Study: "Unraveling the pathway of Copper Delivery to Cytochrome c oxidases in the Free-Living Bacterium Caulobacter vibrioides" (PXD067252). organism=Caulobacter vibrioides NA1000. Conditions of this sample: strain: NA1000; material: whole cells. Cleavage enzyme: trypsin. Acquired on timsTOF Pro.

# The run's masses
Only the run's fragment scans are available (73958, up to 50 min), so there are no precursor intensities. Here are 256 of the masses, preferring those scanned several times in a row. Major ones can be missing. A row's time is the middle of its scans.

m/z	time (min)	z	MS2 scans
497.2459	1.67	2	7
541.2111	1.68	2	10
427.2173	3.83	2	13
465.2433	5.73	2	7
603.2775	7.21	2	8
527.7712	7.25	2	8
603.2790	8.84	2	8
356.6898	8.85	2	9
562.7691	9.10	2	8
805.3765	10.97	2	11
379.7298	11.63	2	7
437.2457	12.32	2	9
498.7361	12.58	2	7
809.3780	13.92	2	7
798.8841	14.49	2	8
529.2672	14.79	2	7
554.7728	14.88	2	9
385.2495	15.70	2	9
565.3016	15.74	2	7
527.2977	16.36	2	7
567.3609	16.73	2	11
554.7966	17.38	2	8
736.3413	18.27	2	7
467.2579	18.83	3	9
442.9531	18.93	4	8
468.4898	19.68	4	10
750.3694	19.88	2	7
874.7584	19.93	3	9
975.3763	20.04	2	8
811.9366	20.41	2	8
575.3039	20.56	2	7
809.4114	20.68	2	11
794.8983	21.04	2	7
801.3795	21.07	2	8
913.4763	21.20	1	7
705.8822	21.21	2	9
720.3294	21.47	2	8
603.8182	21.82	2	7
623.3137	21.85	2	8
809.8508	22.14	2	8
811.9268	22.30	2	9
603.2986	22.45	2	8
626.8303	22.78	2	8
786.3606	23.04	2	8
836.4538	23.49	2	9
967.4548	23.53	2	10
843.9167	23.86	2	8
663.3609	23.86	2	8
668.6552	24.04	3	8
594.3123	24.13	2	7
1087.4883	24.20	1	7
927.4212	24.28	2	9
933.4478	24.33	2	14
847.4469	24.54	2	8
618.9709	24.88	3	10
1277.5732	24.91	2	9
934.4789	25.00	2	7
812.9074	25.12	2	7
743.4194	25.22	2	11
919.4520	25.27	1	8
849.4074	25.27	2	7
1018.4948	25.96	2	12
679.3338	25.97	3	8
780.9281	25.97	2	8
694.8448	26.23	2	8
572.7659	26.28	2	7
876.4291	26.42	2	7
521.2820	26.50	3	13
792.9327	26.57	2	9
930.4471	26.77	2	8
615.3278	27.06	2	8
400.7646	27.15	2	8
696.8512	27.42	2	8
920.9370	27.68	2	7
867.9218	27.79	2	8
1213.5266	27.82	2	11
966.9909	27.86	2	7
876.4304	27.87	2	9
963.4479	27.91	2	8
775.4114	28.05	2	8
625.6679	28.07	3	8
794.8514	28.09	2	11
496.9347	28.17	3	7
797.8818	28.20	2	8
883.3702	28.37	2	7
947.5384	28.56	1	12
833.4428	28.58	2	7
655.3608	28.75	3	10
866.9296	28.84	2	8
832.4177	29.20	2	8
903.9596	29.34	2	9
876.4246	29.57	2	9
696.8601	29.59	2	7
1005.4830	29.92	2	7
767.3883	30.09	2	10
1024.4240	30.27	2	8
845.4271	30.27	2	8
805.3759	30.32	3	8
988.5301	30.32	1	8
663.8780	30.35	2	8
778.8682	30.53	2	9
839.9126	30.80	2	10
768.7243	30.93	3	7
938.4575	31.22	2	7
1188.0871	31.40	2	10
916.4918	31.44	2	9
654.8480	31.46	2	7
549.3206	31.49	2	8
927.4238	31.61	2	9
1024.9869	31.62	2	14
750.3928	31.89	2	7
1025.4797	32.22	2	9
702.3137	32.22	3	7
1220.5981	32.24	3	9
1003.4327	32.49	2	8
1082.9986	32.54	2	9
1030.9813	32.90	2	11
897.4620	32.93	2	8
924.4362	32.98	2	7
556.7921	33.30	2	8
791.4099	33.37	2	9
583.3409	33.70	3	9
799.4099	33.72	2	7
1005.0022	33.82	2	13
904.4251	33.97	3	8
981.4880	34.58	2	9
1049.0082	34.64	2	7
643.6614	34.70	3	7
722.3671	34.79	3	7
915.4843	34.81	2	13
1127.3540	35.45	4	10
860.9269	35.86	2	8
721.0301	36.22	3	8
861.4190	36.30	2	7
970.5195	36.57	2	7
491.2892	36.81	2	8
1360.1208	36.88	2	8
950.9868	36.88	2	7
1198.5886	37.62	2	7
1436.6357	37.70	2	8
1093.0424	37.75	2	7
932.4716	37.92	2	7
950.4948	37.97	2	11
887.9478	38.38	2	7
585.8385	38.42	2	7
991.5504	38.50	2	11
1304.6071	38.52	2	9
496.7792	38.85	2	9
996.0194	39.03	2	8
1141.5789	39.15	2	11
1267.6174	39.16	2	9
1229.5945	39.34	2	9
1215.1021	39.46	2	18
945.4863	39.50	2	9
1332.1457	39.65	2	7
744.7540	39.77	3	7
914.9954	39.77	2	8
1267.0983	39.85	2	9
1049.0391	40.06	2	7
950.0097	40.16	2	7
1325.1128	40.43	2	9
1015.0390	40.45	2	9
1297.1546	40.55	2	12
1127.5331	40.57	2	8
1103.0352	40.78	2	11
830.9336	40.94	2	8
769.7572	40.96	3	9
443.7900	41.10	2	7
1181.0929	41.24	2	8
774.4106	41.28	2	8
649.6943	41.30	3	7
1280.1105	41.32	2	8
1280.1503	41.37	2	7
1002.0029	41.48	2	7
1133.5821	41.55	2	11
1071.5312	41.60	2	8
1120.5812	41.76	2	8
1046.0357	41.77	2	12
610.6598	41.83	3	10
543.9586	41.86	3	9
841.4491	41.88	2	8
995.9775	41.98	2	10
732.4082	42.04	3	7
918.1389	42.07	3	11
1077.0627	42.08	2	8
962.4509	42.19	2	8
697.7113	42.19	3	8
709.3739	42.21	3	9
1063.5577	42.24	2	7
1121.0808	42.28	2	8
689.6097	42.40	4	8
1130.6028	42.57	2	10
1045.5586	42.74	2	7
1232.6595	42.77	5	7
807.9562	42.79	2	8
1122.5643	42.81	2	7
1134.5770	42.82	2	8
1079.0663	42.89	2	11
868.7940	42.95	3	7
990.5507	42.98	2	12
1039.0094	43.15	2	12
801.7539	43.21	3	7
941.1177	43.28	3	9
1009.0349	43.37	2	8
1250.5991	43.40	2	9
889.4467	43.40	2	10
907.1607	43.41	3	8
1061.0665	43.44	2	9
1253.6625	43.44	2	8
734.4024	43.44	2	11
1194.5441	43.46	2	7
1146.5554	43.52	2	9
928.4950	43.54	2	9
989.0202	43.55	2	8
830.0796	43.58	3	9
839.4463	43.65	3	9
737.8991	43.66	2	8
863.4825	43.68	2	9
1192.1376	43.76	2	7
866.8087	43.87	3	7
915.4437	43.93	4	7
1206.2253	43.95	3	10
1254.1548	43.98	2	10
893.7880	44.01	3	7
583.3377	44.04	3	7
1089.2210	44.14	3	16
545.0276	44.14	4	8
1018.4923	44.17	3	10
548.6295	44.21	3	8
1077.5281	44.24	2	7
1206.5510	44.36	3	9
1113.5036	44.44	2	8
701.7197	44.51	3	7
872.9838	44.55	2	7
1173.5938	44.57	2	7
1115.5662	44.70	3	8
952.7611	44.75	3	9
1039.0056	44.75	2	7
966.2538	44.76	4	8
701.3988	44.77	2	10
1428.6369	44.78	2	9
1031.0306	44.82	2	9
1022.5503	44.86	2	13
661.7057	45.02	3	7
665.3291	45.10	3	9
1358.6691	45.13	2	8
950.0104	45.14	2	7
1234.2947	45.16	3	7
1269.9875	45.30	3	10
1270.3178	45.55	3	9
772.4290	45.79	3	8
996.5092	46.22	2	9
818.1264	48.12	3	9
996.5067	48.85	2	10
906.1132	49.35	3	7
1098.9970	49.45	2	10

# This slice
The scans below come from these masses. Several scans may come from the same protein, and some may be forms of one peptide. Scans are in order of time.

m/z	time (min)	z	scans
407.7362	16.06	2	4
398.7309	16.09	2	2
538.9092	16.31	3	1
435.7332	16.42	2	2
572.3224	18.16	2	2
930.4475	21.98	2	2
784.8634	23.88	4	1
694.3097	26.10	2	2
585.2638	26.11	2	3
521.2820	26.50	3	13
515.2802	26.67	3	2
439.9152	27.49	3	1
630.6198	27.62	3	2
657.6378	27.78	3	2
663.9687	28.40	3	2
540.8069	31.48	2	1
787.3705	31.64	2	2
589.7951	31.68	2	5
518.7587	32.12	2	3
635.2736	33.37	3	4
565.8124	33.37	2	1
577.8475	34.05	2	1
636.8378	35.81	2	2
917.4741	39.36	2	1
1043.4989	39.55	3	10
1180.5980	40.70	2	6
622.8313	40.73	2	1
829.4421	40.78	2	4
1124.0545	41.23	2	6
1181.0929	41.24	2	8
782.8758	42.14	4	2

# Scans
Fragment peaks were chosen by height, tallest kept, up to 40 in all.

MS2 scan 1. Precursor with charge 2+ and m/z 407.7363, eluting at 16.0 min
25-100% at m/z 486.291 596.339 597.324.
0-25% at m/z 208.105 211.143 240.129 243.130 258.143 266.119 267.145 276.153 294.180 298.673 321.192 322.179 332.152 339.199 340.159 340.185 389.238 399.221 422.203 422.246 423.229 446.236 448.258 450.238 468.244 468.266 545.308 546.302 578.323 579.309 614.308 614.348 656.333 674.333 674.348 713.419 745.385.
Peak annotations: PI internal 211.143, y2-H2O+ 258.143, y2+ 276.153, y5-H2O++ 298.673, QPI internal 339.199, PIE internal 340.185, y3+ 389.238, p-NH3++ 399.221, QPIE internal 468.244, y4+ 486.291, y5-H2O+ 596.339, y5-NH3+ 597.324, y5+ 614.348, y6+ 713.419
Assignment: TVQPIEK
Conf.: 0.99
Other candidates: none in contention
From: Vitamin B12 receptor (CCNA_01826, A0A0H3C7I0)

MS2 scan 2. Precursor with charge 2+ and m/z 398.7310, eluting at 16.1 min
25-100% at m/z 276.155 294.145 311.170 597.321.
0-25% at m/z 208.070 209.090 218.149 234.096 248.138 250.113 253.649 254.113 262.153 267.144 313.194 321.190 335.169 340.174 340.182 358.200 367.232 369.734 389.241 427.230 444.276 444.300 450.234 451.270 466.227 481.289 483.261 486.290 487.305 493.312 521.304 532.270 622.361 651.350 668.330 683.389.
Against scan 1, the neutral mass is about 18.01 Da lighter. The peaks in common include that scan's y2+, y3+ and y4+.
Peak annotations: y2+ 276.155, b3-NH3+ 294.145, b3+ 311.170, PIE internal 340.182, y3+ 389.241, y4+ 486.290, a5+ 493.312, b5+ 521.304, y5-NH3+ 597.321
Assignment: T(-18.01)VQPIEK
Conf.: 0.75
Other candidates: none in contention
From: Vitamin B12 receptor (CCNA_01826, A0A0H3C7I0), if the peptide is right

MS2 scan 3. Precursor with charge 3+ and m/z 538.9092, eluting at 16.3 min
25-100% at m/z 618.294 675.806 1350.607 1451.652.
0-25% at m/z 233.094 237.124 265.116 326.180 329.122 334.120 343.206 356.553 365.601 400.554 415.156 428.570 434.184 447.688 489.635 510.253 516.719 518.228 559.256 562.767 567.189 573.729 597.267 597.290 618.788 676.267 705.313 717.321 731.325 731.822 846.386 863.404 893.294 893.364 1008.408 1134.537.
Peak annotations: a2+ 237.124, b2+ 265.116, y3-NH3+ 326.180, y3+ 343.206, y8++ 510.253, y9-NH3++ 559.256, y10++ 618.294, y11++ 675.806, y6-NH3+ 717.321, y7-NH3+ 846.386, y7+ 863.404, y9+ 1134.537, y11+ 1350.607, y12+ 1451.652
Assignment: YTDTDRENYNPAR
Conf.: 0.99
Other candidates: none in contention
From: Vitamin B12 receptor (CCNA_01826, A0A0H3C7I0)

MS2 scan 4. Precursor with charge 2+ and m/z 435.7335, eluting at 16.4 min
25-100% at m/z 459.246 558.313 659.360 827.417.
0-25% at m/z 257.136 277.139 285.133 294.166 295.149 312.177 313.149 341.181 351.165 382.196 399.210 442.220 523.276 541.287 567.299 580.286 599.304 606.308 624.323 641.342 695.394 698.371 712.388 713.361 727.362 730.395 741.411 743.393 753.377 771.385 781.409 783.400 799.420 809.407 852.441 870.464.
Peak annotations: FH internal 285.133, y2-H2O+ 294.166, y2-NH3+ 295.149, y2+ 312.177, b4+ 313.149, S(-18.01)ATV internal 341.181, y3-NH3+ 442.220, y3+ 459.246, y4+ 558.313, y5+ 659.360, y6-H2O+ 712.388, y6+ 730.395, y7-H2O+ 781.409, y7+ 799.420
Assignment: AS(-18.01)ATVFHR
Conf.: 0.80
Other candidates: ASAT(-18.01)VFHR (confidence 0.10)
From: Vitamin B12 receptor (CCNA_01826, A0A0H3C7I0)

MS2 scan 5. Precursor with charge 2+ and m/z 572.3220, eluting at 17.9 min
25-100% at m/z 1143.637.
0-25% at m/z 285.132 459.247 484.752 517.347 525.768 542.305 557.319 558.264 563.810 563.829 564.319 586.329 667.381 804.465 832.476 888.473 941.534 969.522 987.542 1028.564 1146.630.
Peak annotations: y3+ 459.247, p-NH3++ 563.810, b6+ 586.329, b7-H2O+ 667.381, b8+ 832.476, y8+ 888.473, a9+ 941.534, b9+ 969.522, p+ 1143.637
Assignment: VRASATVFHR
Conf.: 0.90
Other candidates: none in contention
From: Vitamin B12 receptor (CCNA_01826, A0A0H3C7I0)

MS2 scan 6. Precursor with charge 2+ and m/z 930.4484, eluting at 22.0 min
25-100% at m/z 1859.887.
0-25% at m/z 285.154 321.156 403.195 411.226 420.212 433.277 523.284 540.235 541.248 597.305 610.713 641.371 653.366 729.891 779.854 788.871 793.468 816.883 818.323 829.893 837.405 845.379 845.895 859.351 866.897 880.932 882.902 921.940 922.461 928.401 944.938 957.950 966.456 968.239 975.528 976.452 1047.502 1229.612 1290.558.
Peak annotations: b4+ 285.154, y4+ 433.277, y6+ 641.371, y14-NH3++ 779.854, y15++ 816.883, p-NH3++ 921.940, b9+ 928.401, b13+ 1290.558, p+ 1859.887
Assignment: VAGGYYTTDGFSAHKTGK
Conf.: 0.90
Other candidates: none in contention
From: Vitamin B12 receptor (CCNA_01826, A0A0H3C7I0)

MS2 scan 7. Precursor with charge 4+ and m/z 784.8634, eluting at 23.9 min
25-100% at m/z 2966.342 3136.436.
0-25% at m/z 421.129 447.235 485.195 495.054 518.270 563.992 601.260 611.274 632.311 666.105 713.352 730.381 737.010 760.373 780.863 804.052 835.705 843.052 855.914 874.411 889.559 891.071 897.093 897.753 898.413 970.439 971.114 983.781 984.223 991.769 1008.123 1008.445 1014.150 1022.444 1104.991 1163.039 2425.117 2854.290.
Peak annotations: y5+ 447.235, y6+ 518.270, b6+ 611.274, y7+ 632.311, y22+++ 737.010, y8+ 760.373, b24+++ 835.705, y26+++ 897.093, y28+++ 970.439, y24+ 2425.117, y29+ 2966.342, p+ 3136.436
Assignment: VAGGYYTTDGFSAHKTGKEADGYQNAGASGR
Conf.: 0.90
Other candidates: none in contention
From: Vitamin B12 receptor (CCNA_01826, A0A0H3C7I0)

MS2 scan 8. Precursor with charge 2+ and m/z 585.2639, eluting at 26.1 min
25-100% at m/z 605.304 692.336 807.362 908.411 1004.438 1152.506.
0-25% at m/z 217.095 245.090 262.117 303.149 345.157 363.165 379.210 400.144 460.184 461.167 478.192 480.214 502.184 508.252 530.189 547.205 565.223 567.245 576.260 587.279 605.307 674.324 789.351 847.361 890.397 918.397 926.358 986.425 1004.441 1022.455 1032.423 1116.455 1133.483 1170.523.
Peak annotations: b2-NH3+ 245.090, b2+ 262.117, b3-H2O+ 345.157, b3+ 363.165, y3+ 379.210, b4-H2O+ 460.184, b4-NH3+ 461.167, b4+ 478.192, y4+ 508.252, b5+ 565.223, p-H2O++ 576.260, y5+ 605.304, y6-H2O+ 674.324, y6+ 692.336, y7-H2O+ 789.351, y7+ 807.362, y8-H2O+ 890.397, y8+ 908.411, y9-H2O+ 1004.441, y9+ 1022.455
Assignment: FNTDSPEFGR
Conf.: 0.99
Other candidates: none in contention
From: Vitamin B12 receptor (CCNA_01826, A0A0H3C7I0)

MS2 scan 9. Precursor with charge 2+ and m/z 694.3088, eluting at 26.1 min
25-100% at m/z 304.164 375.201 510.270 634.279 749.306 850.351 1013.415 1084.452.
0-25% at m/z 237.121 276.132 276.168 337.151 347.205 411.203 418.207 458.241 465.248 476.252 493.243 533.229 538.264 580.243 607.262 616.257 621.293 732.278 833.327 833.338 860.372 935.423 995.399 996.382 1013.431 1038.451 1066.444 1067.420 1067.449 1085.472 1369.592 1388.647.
Peak annotations: GFA internal 276.132, a3+ 276.168, b3+ 304.164, a4+ 347.205, b4+ 375.201, y3+ 418.207, a5+ 510.270, y4+ 533.229, b5+ 538.264, y10-H2O++ 607.262, y10++ 616.257, b6-H2O+ 621.293, y5+ 634.279, y6-NH3+ 732.278, y6+ 749.306, y7-NH3+ 833.327, y7+ 850.351, y8-H2O+ 995.399, y8-NH3+ 996.382, y8+ 1013.415, y9-H2O+ 1066.444, y9-NH3+ 1067.420, y9-H2O+ 13C 1067.449, y9+ 1084.452
Assignment: VGFAYTDTDREN
Conf.: 0.99
Other candidates: none in contention
From: Vitamin B12 receptor (CCNA_01826, A0A0H3C7I0)

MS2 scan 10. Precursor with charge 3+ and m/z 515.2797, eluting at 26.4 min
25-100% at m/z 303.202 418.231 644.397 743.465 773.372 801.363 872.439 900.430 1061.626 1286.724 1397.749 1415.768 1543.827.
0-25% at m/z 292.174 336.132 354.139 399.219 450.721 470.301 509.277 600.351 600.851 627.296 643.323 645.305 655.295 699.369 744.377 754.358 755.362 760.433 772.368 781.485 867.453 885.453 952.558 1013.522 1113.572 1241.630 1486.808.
Peak annotations: y3+ 303.202, ESH-H2O internal 336.132, ESH internal 354.139, y4+ 418.231, b9++ 450.721, p-H2O+++ 509.277, y11++ 600.351, y11++ 13C 600.851, y6+ 644.397, b14++ 699.369, y7+ 743.465, a8+ 773.372, b8+ 801.363, a9+ 872.439, b9+ 900.430, b10+ 1013.522, b12+ 1241.630, y12+ 1286.724, y13-H2O+ 1397.749, y13+ 1415.768, y14+ 1486.808, p+ 1543.827
Assignment: GAESHHT(-18.01)VVLIDGVK
Conf.: 0.75
Other candidates: none in contention
From: Vitamin B12 receptor (CCNA_01826, A0A0H3C7I0), if the peptide is right

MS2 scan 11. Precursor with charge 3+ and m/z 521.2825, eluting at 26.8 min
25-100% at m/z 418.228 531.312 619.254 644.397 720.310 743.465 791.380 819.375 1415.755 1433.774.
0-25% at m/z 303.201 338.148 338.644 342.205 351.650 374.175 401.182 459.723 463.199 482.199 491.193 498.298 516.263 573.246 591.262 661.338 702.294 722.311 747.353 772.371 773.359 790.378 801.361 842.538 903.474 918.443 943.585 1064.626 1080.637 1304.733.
Peak annotations: y3+ 303.201, LID internal 342.205, b7-H2O++ 351.650, b8-H2O++ 401.182, y4+ 418.228, b9++ 459.723, b5+ 482.199, b10++ 516.263, y5+ 531.312, a6+ 591.262, b6+ 619.254, y6+ 644.397, b7-H2O+ 702.294, b7+ 720.310, y7+ 743.465, a8+ 791.380, b8-H2O+ 801.361, b8+ 819.375, y8+ 842.538, b9+ 918.443, y9+ 943.585, y10+ 1080.637, y12+ 1304.733, y13+ 1433.774
Assignment: GAESHHTVVLIDGVK
Conf.: 0.99
Other candidates: none in contention
From: Vitamin B12 receptor (CCNA_01826, A0A0H3C7I0)

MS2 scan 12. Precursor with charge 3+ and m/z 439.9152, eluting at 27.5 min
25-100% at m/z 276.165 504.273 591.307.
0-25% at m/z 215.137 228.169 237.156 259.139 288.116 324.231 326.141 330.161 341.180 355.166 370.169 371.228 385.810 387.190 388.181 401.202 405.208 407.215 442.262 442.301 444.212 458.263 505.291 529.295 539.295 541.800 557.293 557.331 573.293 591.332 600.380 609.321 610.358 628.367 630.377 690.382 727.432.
Peak annotations: LT internal 215.137, b2+ 228.169, y2-NH3+ 259.139, y2+ 276.165, TDA internal 288.116, b3-NH3+ 324.231, y3-NH3+ 388.181, LTDA internal 401.202, y3+ 405.208, b4+ 442.301, KLTD internal 458.263, y4+ 504.273, b5+ 557.331, y5-H2O+ 573.293, y5+ 591.307, b6-H2O+ 610.358, b6+ 628.367, y6+ 690.382, b7+ 727.432
Assignment: VKLTDAVSVETR
Conf.: 0.99
Other candidates: none in contention
From: Vitamin B12 receptor (CCNA_01826, A0A0H3C7I0)

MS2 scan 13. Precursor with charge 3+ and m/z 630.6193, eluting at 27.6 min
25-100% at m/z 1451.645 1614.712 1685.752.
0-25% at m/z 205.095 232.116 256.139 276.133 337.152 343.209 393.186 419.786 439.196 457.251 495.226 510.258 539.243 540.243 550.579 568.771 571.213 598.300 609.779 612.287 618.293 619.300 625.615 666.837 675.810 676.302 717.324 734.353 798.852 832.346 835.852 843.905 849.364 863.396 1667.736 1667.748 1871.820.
Against scan 3, the neutral mass is about 275.13 Da heavier. Recurring here: scan 3's y3+, y7+, y8++, y10++, y11++ and y12+. Moved by the same mass: scan 3's b2+ to 540.243 (b5+ here).
Peak annotations: b2+ 205.095, b3+ 276.133, y3+ 343.209, b4+ 439.196, y4+ 457.251, y8++ 510.258, b5+ 540.243, y10-NH3++ 609.779, y10++ 618.293, y11++ 675.810, y6-NH3+ 717.324, y6+ 734.353, y13-H2O++ 798.852, b15-H2O++ 849.364, y7+ 863.396, y12+ 1451.645, y13+ 1614.712, y14-H2O+ 1667.736, y14+ 1685.752
Assignment: GFAYTDTDRENYNPAR
Conf.: 0.99
Other candidates: none in contention
From: Vitamin B12 receptor (CCNA_01826, A0A0H3C7I0)

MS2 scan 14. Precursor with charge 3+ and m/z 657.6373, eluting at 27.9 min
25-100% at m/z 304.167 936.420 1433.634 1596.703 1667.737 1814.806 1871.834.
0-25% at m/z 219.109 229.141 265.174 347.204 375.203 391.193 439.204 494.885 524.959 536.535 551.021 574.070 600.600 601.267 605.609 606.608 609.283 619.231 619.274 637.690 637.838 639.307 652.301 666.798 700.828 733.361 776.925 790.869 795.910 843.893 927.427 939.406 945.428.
Peak annotations: b3+ 304.167, b4+ 375.203, y15+++ 605.609, y10++ 609.283, b11++ 619.274, b6+ 639.307, y11++ 666.798, y16-H2O++ 927.427, y16++ 936.420, y12+ 1433.634, y13+ 1596.703, y14+ 1667.737, y15+ 1814.806, y16+ 1871.834
Assignment: VGFAYTDT(-18.01)DRENYNPAR
Conf.: 0.45
Other candidates: VGFAYTDTD(-18.01)RENYNPAR (confidence 0.20); VGFAYTDTDRE(-18.01)NYNPAR (confidence 0.20)
From: Vitamin B12 receptor (CCNA_01826, A0A0H3C7I0)

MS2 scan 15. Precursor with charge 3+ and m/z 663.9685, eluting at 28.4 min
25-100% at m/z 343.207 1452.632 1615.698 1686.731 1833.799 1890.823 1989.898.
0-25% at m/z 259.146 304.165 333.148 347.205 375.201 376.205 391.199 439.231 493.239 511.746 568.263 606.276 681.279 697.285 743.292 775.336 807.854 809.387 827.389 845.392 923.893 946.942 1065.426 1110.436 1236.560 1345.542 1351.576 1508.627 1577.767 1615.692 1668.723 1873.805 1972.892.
Compared with scan 9, the neutral mass is about 602.28 Da heavier. Recurring here: that scan's b3+ and b4+. Moved by the same mass: scan 9's y5+ to 1236.560 (y10+ here), y6+ to 1351.576 (y11+ here), y7+ to 1452.632 (y12+ here), y8+ to 1615.698 (y13+ here), y9+ to 1686.731 (y14+ here).
Peak annotations: b3+ 304.165, y3+ 343.207, a4+ 347.205, b4+ 375.201, y9++ 568.263, y10+ 1236.560, y11+ 1351.576, y12+ 1452.632, y13+ 1615.698, y14-H2O+ 1668.723, y14+ 1686.731, y15+ 1833.799, y16-NH3+ 1873.805, y16+ 1890.823, p+ 1989.898
Assignment: VGFAYTDTDRENYN(+0.98)PAR
Conf.: 0.50
Other candidates: VGFAYTDTDR(+0.98)ENYNPAR (confidence 0.20); VGFAYTDTDREN(+0.98)YNPAR (confidence 0.15)
From: Vitamin B12 receptor (CCNA_01826, A0A0H3C7I0)

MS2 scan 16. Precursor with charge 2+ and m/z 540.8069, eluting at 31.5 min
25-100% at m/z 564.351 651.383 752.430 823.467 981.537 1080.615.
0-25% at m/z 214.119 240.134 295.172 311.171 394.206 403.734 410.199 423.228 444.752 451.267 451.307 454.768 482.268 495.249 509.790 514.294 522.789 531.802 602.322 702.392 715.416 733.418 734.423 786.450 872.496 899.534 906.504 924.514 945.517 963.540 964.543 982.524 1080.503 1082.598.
Peak annotations: b3-H2O+ 240.134, b4-H2O+ 311.171, y3+ 451.267, y9-H2O++ 482.268, p-H2O++ 531.802, y4+ 564.351, y5+ 651.383, y6-H2O+ 734.423, y6+ 752.430, y7+ 823.467, y8+ 924.514, y9+ 981.537
Assignment: VGTATSLYIR
Conf.: 0.99
Other candidates: none in contention
From: Vitamin B12 receptor (CCNA_01826, A0A0H3C7I0)

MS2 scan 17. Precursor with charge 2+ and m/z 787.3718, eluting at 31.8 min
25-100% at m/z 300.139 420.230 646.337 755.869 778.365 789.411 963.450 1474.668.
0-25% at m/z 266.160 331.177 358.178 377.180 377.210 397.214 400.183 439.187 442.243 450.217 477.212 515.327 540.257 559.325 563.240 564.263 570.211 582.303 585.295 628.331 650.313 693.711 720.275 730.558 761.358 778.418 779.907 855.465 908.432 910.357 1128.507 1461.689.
Peak annotations: y2-H2O+ 266.160, y4+ 442.243, y6-H2O+ 628.331, y6+ 646.337, y7+ 761.358, p-H2O++ 778.365, y9+ 963.450, y14+ 1474.668
Assignment: VAGGYYTTDGFSAHK
Conf.: 0.90
Other candidates: none in contention
From: Vitamin B12 receptor (CCNA_01826, A0A0H3C7I0)

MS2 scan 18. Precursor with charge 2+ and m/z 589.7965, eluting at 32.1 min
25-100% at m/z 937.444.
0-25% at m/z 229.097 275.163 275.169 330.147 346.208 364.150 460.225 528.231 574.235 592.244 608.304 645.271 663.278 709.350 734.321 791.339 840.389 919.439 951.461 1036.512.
Peak annotations: y3+ 275.169, PMT internal 330.147, y4+ 346.208, TFD internal 364.150, y9-H2O++ 460.225, PMTFD internal 592.244, y6+ 608.304, PMTFDA internal 663.278, y7+ 709.350, y8+ 840.389, y9-H2O+ 919.439, y9+ 937.444, y10+ 1036.512
Assignment: AAVPMTFDAAGK
Conf.: 0.99
Other candidates: none in contention
From: Vitamin B12 receptor (CCNA_01826, A0A0H3C7I0)

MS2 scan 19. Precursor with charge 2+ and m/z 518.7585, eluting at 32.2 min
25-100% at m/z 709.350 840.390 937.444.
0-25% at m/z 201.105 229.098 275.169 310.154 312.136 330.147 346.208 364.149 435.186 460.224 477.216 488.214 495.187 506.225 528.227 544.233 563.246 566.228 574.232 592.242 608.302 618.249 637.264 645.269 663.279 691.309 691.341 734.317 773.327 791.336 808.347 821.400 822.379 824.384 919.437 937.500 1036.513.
Compared with scan 18, the neutral mass is about 142.08 Da lighter. The peaks in common include that scan's y3+, y4+, y6+, y7+, y8+ and y9+.
Peak annotations: PM-CO internal 201.105, PM internal 229.098, y3+ 275.169, b3-H2O+ 310.154, PMT-H2O internal 312.136, PMT internal 330.147, y4+ 346.208, TFD internal 364.149, TFDA internal 435.186, y9-H2O++ 460.224, PMTF internal 477.216, MTFD internal 495.187, PMTFD internal 592.242, y6+ 608.302, PMTFDA internal 663.279, b6+ 691.309, y7-H2O+ 691.341, y7+ 709.350, y8-H2O+ 822.379, y8+ 840.390, y9-H2O+ 919.437, y9+ 937.444, p+ 1036.513
Assignment: VPMTFDAAGK
Conf.: 0.99
Other candidates: none in contention
From: Vitamin B12 receptor (CCNA_01826, A0A0H3C7I0)

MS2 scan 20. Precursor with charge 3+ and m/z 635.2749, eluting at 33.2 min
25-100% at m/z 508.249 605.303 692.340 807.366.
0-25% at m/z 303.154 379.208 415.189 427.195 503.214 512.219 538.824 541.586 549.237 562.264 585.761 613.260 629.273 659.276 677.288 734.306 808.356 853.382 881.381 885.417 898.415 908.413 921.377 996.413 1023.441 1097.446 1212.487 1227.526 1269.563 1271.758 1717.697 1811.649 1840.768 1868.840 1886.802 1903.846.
Relative to scan 8, the neutral mass is about 734.29 Da heavier. Shared peaks include scan 8's y3+, y4+, y5+, y6+, y7+ and y8+. Moved by the same mass: that scan's b2+ to 996.413 (b9+ here), b3+ to 1097.446 (b10+ here), b4+ to 1212.487 (b11+ here).
Peak annotations: y5++ 303.154, y3+ 379.208, b4+ 415.189, y9-H2O++ 503.214, y4+ 508.249, y9++ 512.219, b10++ 549.237, b5+ 562.264, y10++ 585.761, y5+ 605.303, p-H2O+++ 629.273, b6-H2O+ 659.276, b6+ 677.288, y6+ 692.340, b7+ 734.306, y7+ 807.366, a8+ 853.382, b8+ 881.381, y8+ 908.413, b9+ 996.413, y9+ 1023.441, b10+ 1097.446, b11+ 1212.487, y11+ 1227.526
Assignment: GKNDFDGFN(+0.98)TDSPEFGR
Conf.: 0.99
Other candidates: none in contention
From: Vitamin B12 receptor (CCNA_01826, A0A0H3C7I0)

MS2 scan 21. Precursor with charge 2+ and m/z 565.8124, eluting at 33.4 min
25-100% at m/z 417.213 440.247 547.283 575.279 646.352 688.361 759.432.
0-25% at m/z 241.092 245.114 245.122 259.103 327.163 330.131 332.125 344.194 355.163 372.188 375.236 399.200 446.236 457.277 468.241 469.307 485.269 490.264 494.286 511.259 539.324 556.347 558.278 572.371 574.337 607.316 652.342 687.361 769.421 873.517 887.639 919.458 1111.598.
Peak annotations: b3-H2O+ 241.092, y2-NH3+ 245.122, b3+ 259.103, a4+ 344.194, b4-NH3+ 355.163, b4+ 372.188, y3+ 375.236, a5+ 457.277, b5-NH3+ 468.241, b5+ 485.269, y4+ 490.264, y5+ 547.283, y6+ 646.352, y7+ 759.432
Assignment: SGNLLVGDISR
Conf.: 0.99
Other candidates: none in contention
From: Vitamin B12 receptor (CCNA_01826, A0A0H3C7I0)

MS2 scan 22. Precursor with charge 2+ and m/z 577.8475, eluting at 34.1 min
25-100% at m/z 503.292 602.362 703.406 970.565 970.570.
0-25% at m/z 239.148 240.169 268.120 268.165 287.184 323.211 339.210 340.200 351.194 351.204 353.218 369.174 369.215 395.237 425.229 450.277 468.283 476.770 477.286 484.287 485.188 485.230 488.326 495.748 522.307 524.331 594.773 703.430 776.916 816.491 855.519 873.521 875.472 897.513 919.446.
Peak annotations: PGL internal 268.165, PGLT internal 369.215, PGLTV internal 468.283, y5+ 503.292, y6+ 602.362, y7+ 703.406, y8+ 816.491, y9+ 873.521, y10+ 970.570
Assignment: IAPGLTVTGGLR
Conf.: 0.99
Other candidates: none in contention
From: Vitamin B12 receptor (CCNA_01826, A0A0H3C7I0)

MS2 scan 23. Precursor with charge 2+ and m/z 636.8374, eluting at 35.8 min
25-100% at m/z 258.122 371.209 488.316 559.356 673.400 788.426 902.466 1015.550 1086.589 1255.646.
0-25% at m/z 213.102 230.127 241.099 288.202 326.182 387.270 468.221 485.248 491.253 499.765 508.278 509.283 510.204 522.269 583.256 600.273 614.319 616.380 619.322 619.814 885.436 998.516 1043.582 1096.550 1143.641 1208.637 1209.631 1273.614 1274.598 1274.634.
Peak annotations: a2+ 230.127, b2+ 258.122, y2+ 288.202, b3+ 371.209, y3+ 387.270, b4-NH3+ 468.221, b4+ 485.248, y4+ 488.316, y9-NH3++ 499.765, y9++ 508.278, y5+ 559.356, b5-NH3+ 583.256, b5+ 600.273, y6+ 673.400, y7+ 788.426, y8-NH3+ 885.436, y8+ 902.466, y9-NH3+ 998.516, y9+ 1015.550, y10+ 1086.589
Assignment: WALNDNATVLR
Conf.: 0.99
Other candidates: none in contention
From: Vitamin B12 receptor (CCNA_01826, A0A0H3C7I0)

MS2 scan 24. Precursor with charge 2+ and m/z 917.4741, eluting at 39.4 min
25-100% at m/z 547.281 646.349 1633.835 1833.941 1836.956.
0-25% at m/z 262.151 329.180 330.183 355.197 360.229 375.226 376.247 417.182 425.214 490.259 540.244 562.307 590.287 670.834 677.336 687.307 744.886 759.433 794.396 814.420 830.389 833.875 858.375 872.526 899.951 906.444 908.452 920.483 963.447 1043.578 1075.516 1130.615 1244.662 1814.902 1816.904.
Relative to scan 21, the neutral mass is about 703.32 Da heavier. The peaks in common include that scan's y4+, y5+, y6+ and y7+. Shifted by that mass: that scan's b4+ to 1075.516 (b11+ here).
Peak annotations: y2+ 262.151, b3+ 329.180, b5-H2O+ 425.214, y4+ 490.259, y5+ 547.281, b6+ 590.287, y6+ 646.349, b7-NH3+ 687.307, y15-NH3++ 744.886, y7+ 759.433, b9-H2O+ 830.389, y8+ 872.526, y10+ 1043.578, b11+ 1075.516, y11+ 1130.615, y12+ 1244.662, y16+ 1633.835, p+ 1833.941
Assignment: SIQGGFNSGNLLVGDISR
Conf.: 0.99
Other candidates: none in contention
From: Vitamin B12 receptor (CCNA_01826, A0A0H3C7I0)

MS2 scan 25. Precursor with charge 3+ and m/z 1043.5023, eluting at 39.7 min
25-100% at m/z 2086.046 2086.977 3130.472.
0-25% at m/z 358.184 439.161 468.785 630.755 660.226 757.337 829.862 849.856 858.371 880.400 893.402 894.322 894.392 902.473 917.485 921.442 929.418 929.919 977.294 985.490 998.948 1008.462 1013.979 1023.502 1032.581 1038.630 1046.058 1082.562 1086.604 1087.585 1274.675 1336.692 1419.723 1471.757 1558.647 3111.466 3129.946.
Peak annotations: b11++ 630.755, b5+ 660.226, b17++ 893.402, b7+ 894.322, y8+ 902.473, y10+ 1086.604, y14+ 1471.757, b14+ 1558.647
Assignment: YEDHDAYGAHTLGQVGAAWALNDNATVLR
Conf.: 0.90
Other candidates: none in contention
From: Vitamin B12 receptor (CCNA_01826, A0A0H3C7I0)

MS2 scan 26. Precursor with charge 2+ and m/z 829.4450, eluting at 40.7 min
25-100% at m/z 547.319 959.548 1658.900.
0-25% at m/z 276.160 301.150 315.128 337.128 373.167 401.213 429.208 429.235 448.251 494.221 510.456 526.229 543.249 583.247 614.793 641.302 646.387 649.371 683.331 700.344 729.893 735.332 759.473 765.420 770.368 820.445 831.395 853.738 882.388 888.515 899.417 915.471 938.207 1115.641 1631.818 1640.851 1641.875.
Peak annotations: b4+ 301.150, a6+ 401.213, b6+ 429.208, y4+ 448.251, b7-NH3+ 526.229, b7+ 543.249, y5+ 547.319, b8-NH3+ 583.247, y6+ 646.387, y15++ 729.893, y7+ 759.473, y16++ 765.420, b10+ 770.368, p-H2O++ 820.445, b11-NH3+ 882.388, y8+ 888.515, b11+ 899.417, y9+ 959.548, y11+ 1115.641
Assignment: AGATGANGVAELVVTATR
Conf.: 0.99
Other candidates: none in contention
From: Vitamin B12 receptor (CCNA_01826, A0A0H3C7I0)

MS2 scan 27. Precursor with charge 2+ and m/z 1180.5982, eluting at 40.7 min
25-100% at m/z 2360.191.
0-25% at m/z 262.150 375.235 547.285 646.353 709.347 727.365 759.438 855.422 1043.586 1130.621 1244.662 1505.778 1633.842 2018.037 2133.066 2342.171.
Relative to scan 24, the neutral mass is about 526.25 Da heavier. Shared peaks include that scan's y2+, y5+, y6+, y7+, y10+, y11+, y12+ and y16+. Shifted by that mass: that scan's b3+ to 855.422 (b8+ here).
Peak annotations: y2+ 262.150, y3+ 375.235, y5+ 547.285, y6+ 646.353, b7-H2O+ 709.347, b7+ 727.365, y7+ 759.438, b8+ 855.422, y10+ 1043.586, y11+ 1130.621, y12+ 1244.662, y15+ 1505.778, y16+ 1633.842, y20+ 2018.037, y21+ 2133.066, p+ 2360.191
Assignment: LNDPSSIQGGFNSGNLLVGDISR
Conf.: 0.99
Other candidates: none in contention
From: Vitamin B12 receptor (CCNA_01826, A0A0H3C7I0)

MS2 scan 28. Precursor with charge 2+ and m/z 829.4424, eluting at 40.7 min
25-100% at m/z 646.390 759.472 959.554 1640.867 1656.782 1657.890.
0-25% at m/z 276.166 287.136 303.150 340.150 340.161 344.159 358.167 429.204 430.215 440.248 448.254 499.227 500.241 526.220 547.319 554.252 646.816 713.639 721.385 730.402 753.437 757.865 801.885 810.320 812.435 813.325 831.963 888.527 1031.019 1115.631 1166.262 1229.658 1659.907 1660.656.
Same precursor as scan 26 and at about the same time. Shared peaks include scan 26's b6+, y4+, y5+, y6+, y7+, y8+, y9+ and y11+.
Peak annotations: y2+ 276.166, GATG internal 287.136, b5-H2O+ 340.161, TGAN internal 344.159, b5+ 358.167, b6+ 429.204, y4+ 448.254, b7-NH3+ 526.220, y5+ 547.319, y6+ 646.390, y15-NH3++ 721.385, y7+ 759.472, y8+ 888.527, y9+ 959.554, y11+ 1115.631, p+ 1657.890
Assignment: AGATGANGVAELVVTATR
Conf.: 0.99
Other candidates: none in contention
From: Vitamin B12 receptor (CCNA_01826, A0A0H3C7I0)

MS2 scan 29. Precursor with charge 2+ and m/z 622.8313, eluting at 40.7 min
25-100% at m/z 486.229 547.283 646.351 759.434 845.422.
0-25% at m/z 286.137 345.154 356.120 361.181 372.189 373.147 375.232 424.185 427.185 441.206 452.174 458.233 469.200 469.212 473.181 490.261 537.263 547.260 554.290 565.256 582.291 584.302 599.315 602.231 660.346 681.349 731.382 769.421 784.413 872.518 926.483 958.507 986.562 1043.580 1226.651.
Against scan 21, the neutral mass is about 114.04 Da heavier. Shared peaks include scan 21's y3+, y4+, y5+, y6+ and y7+. Shifted by that mass: scan 21's b3+ to 373.147 (b4+ here), b4+ to 486.229 (b5+ here), b5+ to 599.315 (b6+ here).
Peak annotations: GDI internal 286.137, a4+ 345.154, b4-NH3+ 356.120, SGNL internal 372.189, b4+ 373.147, y3+ 375.232, a5+ 458.233, b5-NH3+ 469.200, b5+ 486.229, y4+ 490.261, y5+ 547.283, b6-NH3+ 582.291, b6+ 599.315, y6+ 646.351, b7-NH3+ 681.349, y7+ 759.434, y8+ 872.518, y9+ 986.562, y10+ 1043.580
Assignment: NSGNLLVGDISR
Conf.: 0.99
Other candidates: none in contention
From: Vitamin B12 receptor (CCNA_01826, A0A0H3C7I0)

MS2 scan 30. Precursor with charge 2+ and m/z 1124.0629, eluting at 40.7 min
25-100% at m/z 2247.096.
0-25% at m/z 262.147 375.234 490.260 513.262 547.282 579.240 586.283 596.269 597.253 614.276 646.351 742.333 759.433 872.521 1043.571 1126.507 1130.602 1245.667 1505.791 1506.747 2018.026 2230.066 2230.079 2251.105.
Relative to scan 27, this peptide measures about 113.07 Da lighter. Shared peaks include that scan's y2+, y3+, y5+, y6+, y7+, y10+, y11+ and y20+.
Peak annotations: y2+ 262.147, y3+ 375.234, y4+ 490.260, PSSIQ internal 513.262, y5+ 547.282, a6+ 586.283, b6-H2O+ 596.269, b6-NH3+ 597.253, b6+ 614.276, y6+ 646.351, b7+ 742.333, y7+ 759.433, y8+ 872.521, y10+ 1043.571, y11+ 1130.602, y20+ 2018.026, p+ 2247.096
Assignment: NDPSSIQGGFNSGNLLVGDISR
Conf.: 0.90
Other candidates: none in contention
From: Vitamin B12 receptor (CCNA_01826, A0A0H3C7I0)

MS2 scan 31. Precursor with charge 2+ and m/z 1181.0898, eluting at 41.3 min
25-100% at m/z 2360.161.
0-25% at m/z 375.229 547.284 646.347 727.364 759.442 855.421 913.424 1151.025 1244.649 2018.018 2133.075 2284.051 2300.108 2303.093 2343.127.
Peak annotations: y3+ 375.229, y5+ 547.284, y6+ 646.347, b7+ 727.364, y7+ 759.442, b8+ 855.421, y12+ 1244.649, y20+ 2018.018, y21+ 2133.075
Assignment: LNDPSSIQGGFNSGNLLVGDISR via the M+1 peak
Conf.: 0.75
Other candidates: LN(+0.98)DPSSIQGGFNSGNLLVGDISR (confidence 0.10)
From: Vitamin B12 receptor (CCNA_01826, A0A0H3C7I0)

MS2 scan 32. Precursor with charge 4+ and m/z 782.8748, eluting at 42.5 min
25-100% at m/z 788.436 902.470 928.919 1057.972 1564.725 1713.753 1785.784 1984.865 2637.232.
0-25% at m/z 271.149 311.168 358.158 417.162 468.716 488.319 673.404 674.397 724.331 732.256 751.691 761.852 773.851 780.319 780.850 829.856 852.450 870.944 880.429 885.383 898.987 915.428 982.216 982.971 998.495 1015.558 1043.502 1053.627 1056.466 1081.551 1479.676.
Relative to scan 23, the neutral mass is about 1855.81 Da heavier. Recurring here: that scan's y4+, y6+, y7+, y8+ and y9+.
Peak annotations: y4+ 488.319, y6+ 673.404, y7+ 788.436, y8+ 902.470, b18++ 928.919, y9+ 1015.558, p+++ 1043.502, b17+ 1785.784
Assignment: YEDHDAYGAHTLGQVGAAWALNDNATVLR
Conf.: 0.90
Other candidates: none in contention
From: Vitamin B12 receptor (CCNA_01826, A0A0H3C7I0)

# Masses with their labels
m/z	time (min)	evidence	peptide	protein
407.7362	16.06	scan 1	TVQPIEK	Vitamin B12 receptor (A0A0H3C7I0)
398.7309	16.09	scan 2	T(-18.01)VQPIEK (uncertain)	Vitamin B12 receptor (A0A0H3C7I0), if the peptide is right
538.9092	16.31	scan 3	YTDTDRENYNPAR	Vitamin B12 receptor (A0A0H3C7I0)
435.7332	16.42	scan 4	AS(-18.01)ATVFHR (site uncertain)	Vitamin B12 receptor (A0A0H3C7I0)
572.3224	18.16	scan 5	VRASATVFHR	Vitamin B12 receptor (A0A0H3C7I0)
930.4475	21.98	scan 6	VAGGYYTTDGFSAHKTGK	Vitamin B12 receptor (A0A0H3C7I0)
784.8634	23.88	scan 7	VAGGYYTTDGFSAHKTGKEADGYQNAGASGR	Vitamin B12 receptor (A0A0H3C7I0)
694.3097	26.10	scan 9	VGFAYTDTDREN	Vitamin B12 receptor (A0A0H3C7I0)
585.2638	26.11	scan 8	FNTDSPEFGR	Vitamin B12 receptor (A0A0H3C7I0)
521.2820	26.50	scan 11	GAESHHTVVLIDGVK	Vitamin B12 receptor (A0A0H3C7I0)
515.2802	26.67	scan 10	GAESHHT(-18.01)VVLIDGVK (uncertain)	Vitamin B12 receptor (A0A0H3C7I0), if the peptide is right
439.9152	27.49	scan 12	VKLTDAVSVETR	Vitamin B12 receptor (A0A0H3C7I0)
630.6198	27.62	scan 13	GFAYTDTDRENYNPAR	Vitamin B12 receptor (A0A0H3C7I0)
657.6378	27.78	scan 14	VGFAYTDT(-18.01)DRENYNPAR (site uncertain)	Vitamin B12 receptor (A0A0H3C7I0)
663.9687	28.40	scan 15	VGFAYTDTDRENYN(+0.98)PAR (site uncertain)	Vitamin B12 receptor (A0A0H3C7I0)
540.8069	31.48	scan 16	VGTATSLYIR	Vitamin B12 receptor (A0A0H3C7I0)
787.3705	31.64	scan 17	VAGGYYTTDGFSAHK	Vitamin B12 receptor (A0A0H3C7I0)
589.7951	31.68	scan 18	AAVPMTFDAAGK	Vitamin B12 receptor (A0A0H3C7I0)
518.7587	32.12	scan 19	VPMTFDAAGK	Vitamin B12 receptor (A0A0H3C7I0)
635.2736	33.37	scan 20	GKNDFDGFN(+0.98)TDSPEFGR	Vitamin B12 receptor (A0A0H3C7I0)
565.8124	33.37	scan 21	SGNLLVGDISR	Vitamin B12 receptor (A0A0H3C7I0)
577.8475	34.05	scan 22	IAPGLTVTGGLR	Vitamin B12 receptor (A0A0H3C7I0)
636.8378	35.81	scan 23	WALNDNATVLR	Vitamin B12 receptor (A0A0H3C7I0)
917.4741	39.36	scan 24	SIQGGFNSGNLLVGDISR	Vitamin B12 receptor (A0A0H3C7I0)
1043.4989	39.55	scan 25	YEDHDAYGAHTLGQVGAAWALNDNATVLR	Vitamin B12 receptor (A0A0H3C7I0)
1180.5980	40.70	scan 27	LNDPSSIQGGFNSGNLLVGDISR	Vitamin B12 receptor (A0A0H3C7I0)
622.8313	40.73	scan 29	NSGNLLVGDISR	Vitamin B12 receptor (A0A0H3C7I0)
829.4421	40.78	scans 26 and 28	AGATGANGVAELVVTATR	Vitamin B12 receptor (A0A0H3C7I0)
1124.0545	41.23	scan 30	NDPSSIQGGFNSGNLLVGDISR	Vitamin B12 receptor (A0A0H3C7I0)
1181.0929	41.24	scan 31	LNDPSSIQGGFNSGNLLVGDISR via the M+1 peak (uncertain)	Vitamin B12 receptor (A0A0H3C7I0)
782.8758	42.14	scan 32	YEDHDAYGAHTLGQVGAAWALNDNATVLR	Vitamin B12 receptor (A0A0H3C7I0)

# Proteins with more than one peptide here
- Scans 1, 3, 4, 5, 6, 7, 8, 9, 11, 12, 13, 14, 15, 16, 17, 18, 19, 20, 21, 22, 23, 24, 25, 26, 27, 28, 29, 30, 31 and 32: 26 peptides of Vitamin B12 receptor (CCNA_01826, A0A0H3C7I0). These scans cover residues 33-57, 96-143, 206-236, 239-250, 256-272, 295-323, 384-424 and 469-478 of its 650 residues. Scans 2 and 10 may belong here too.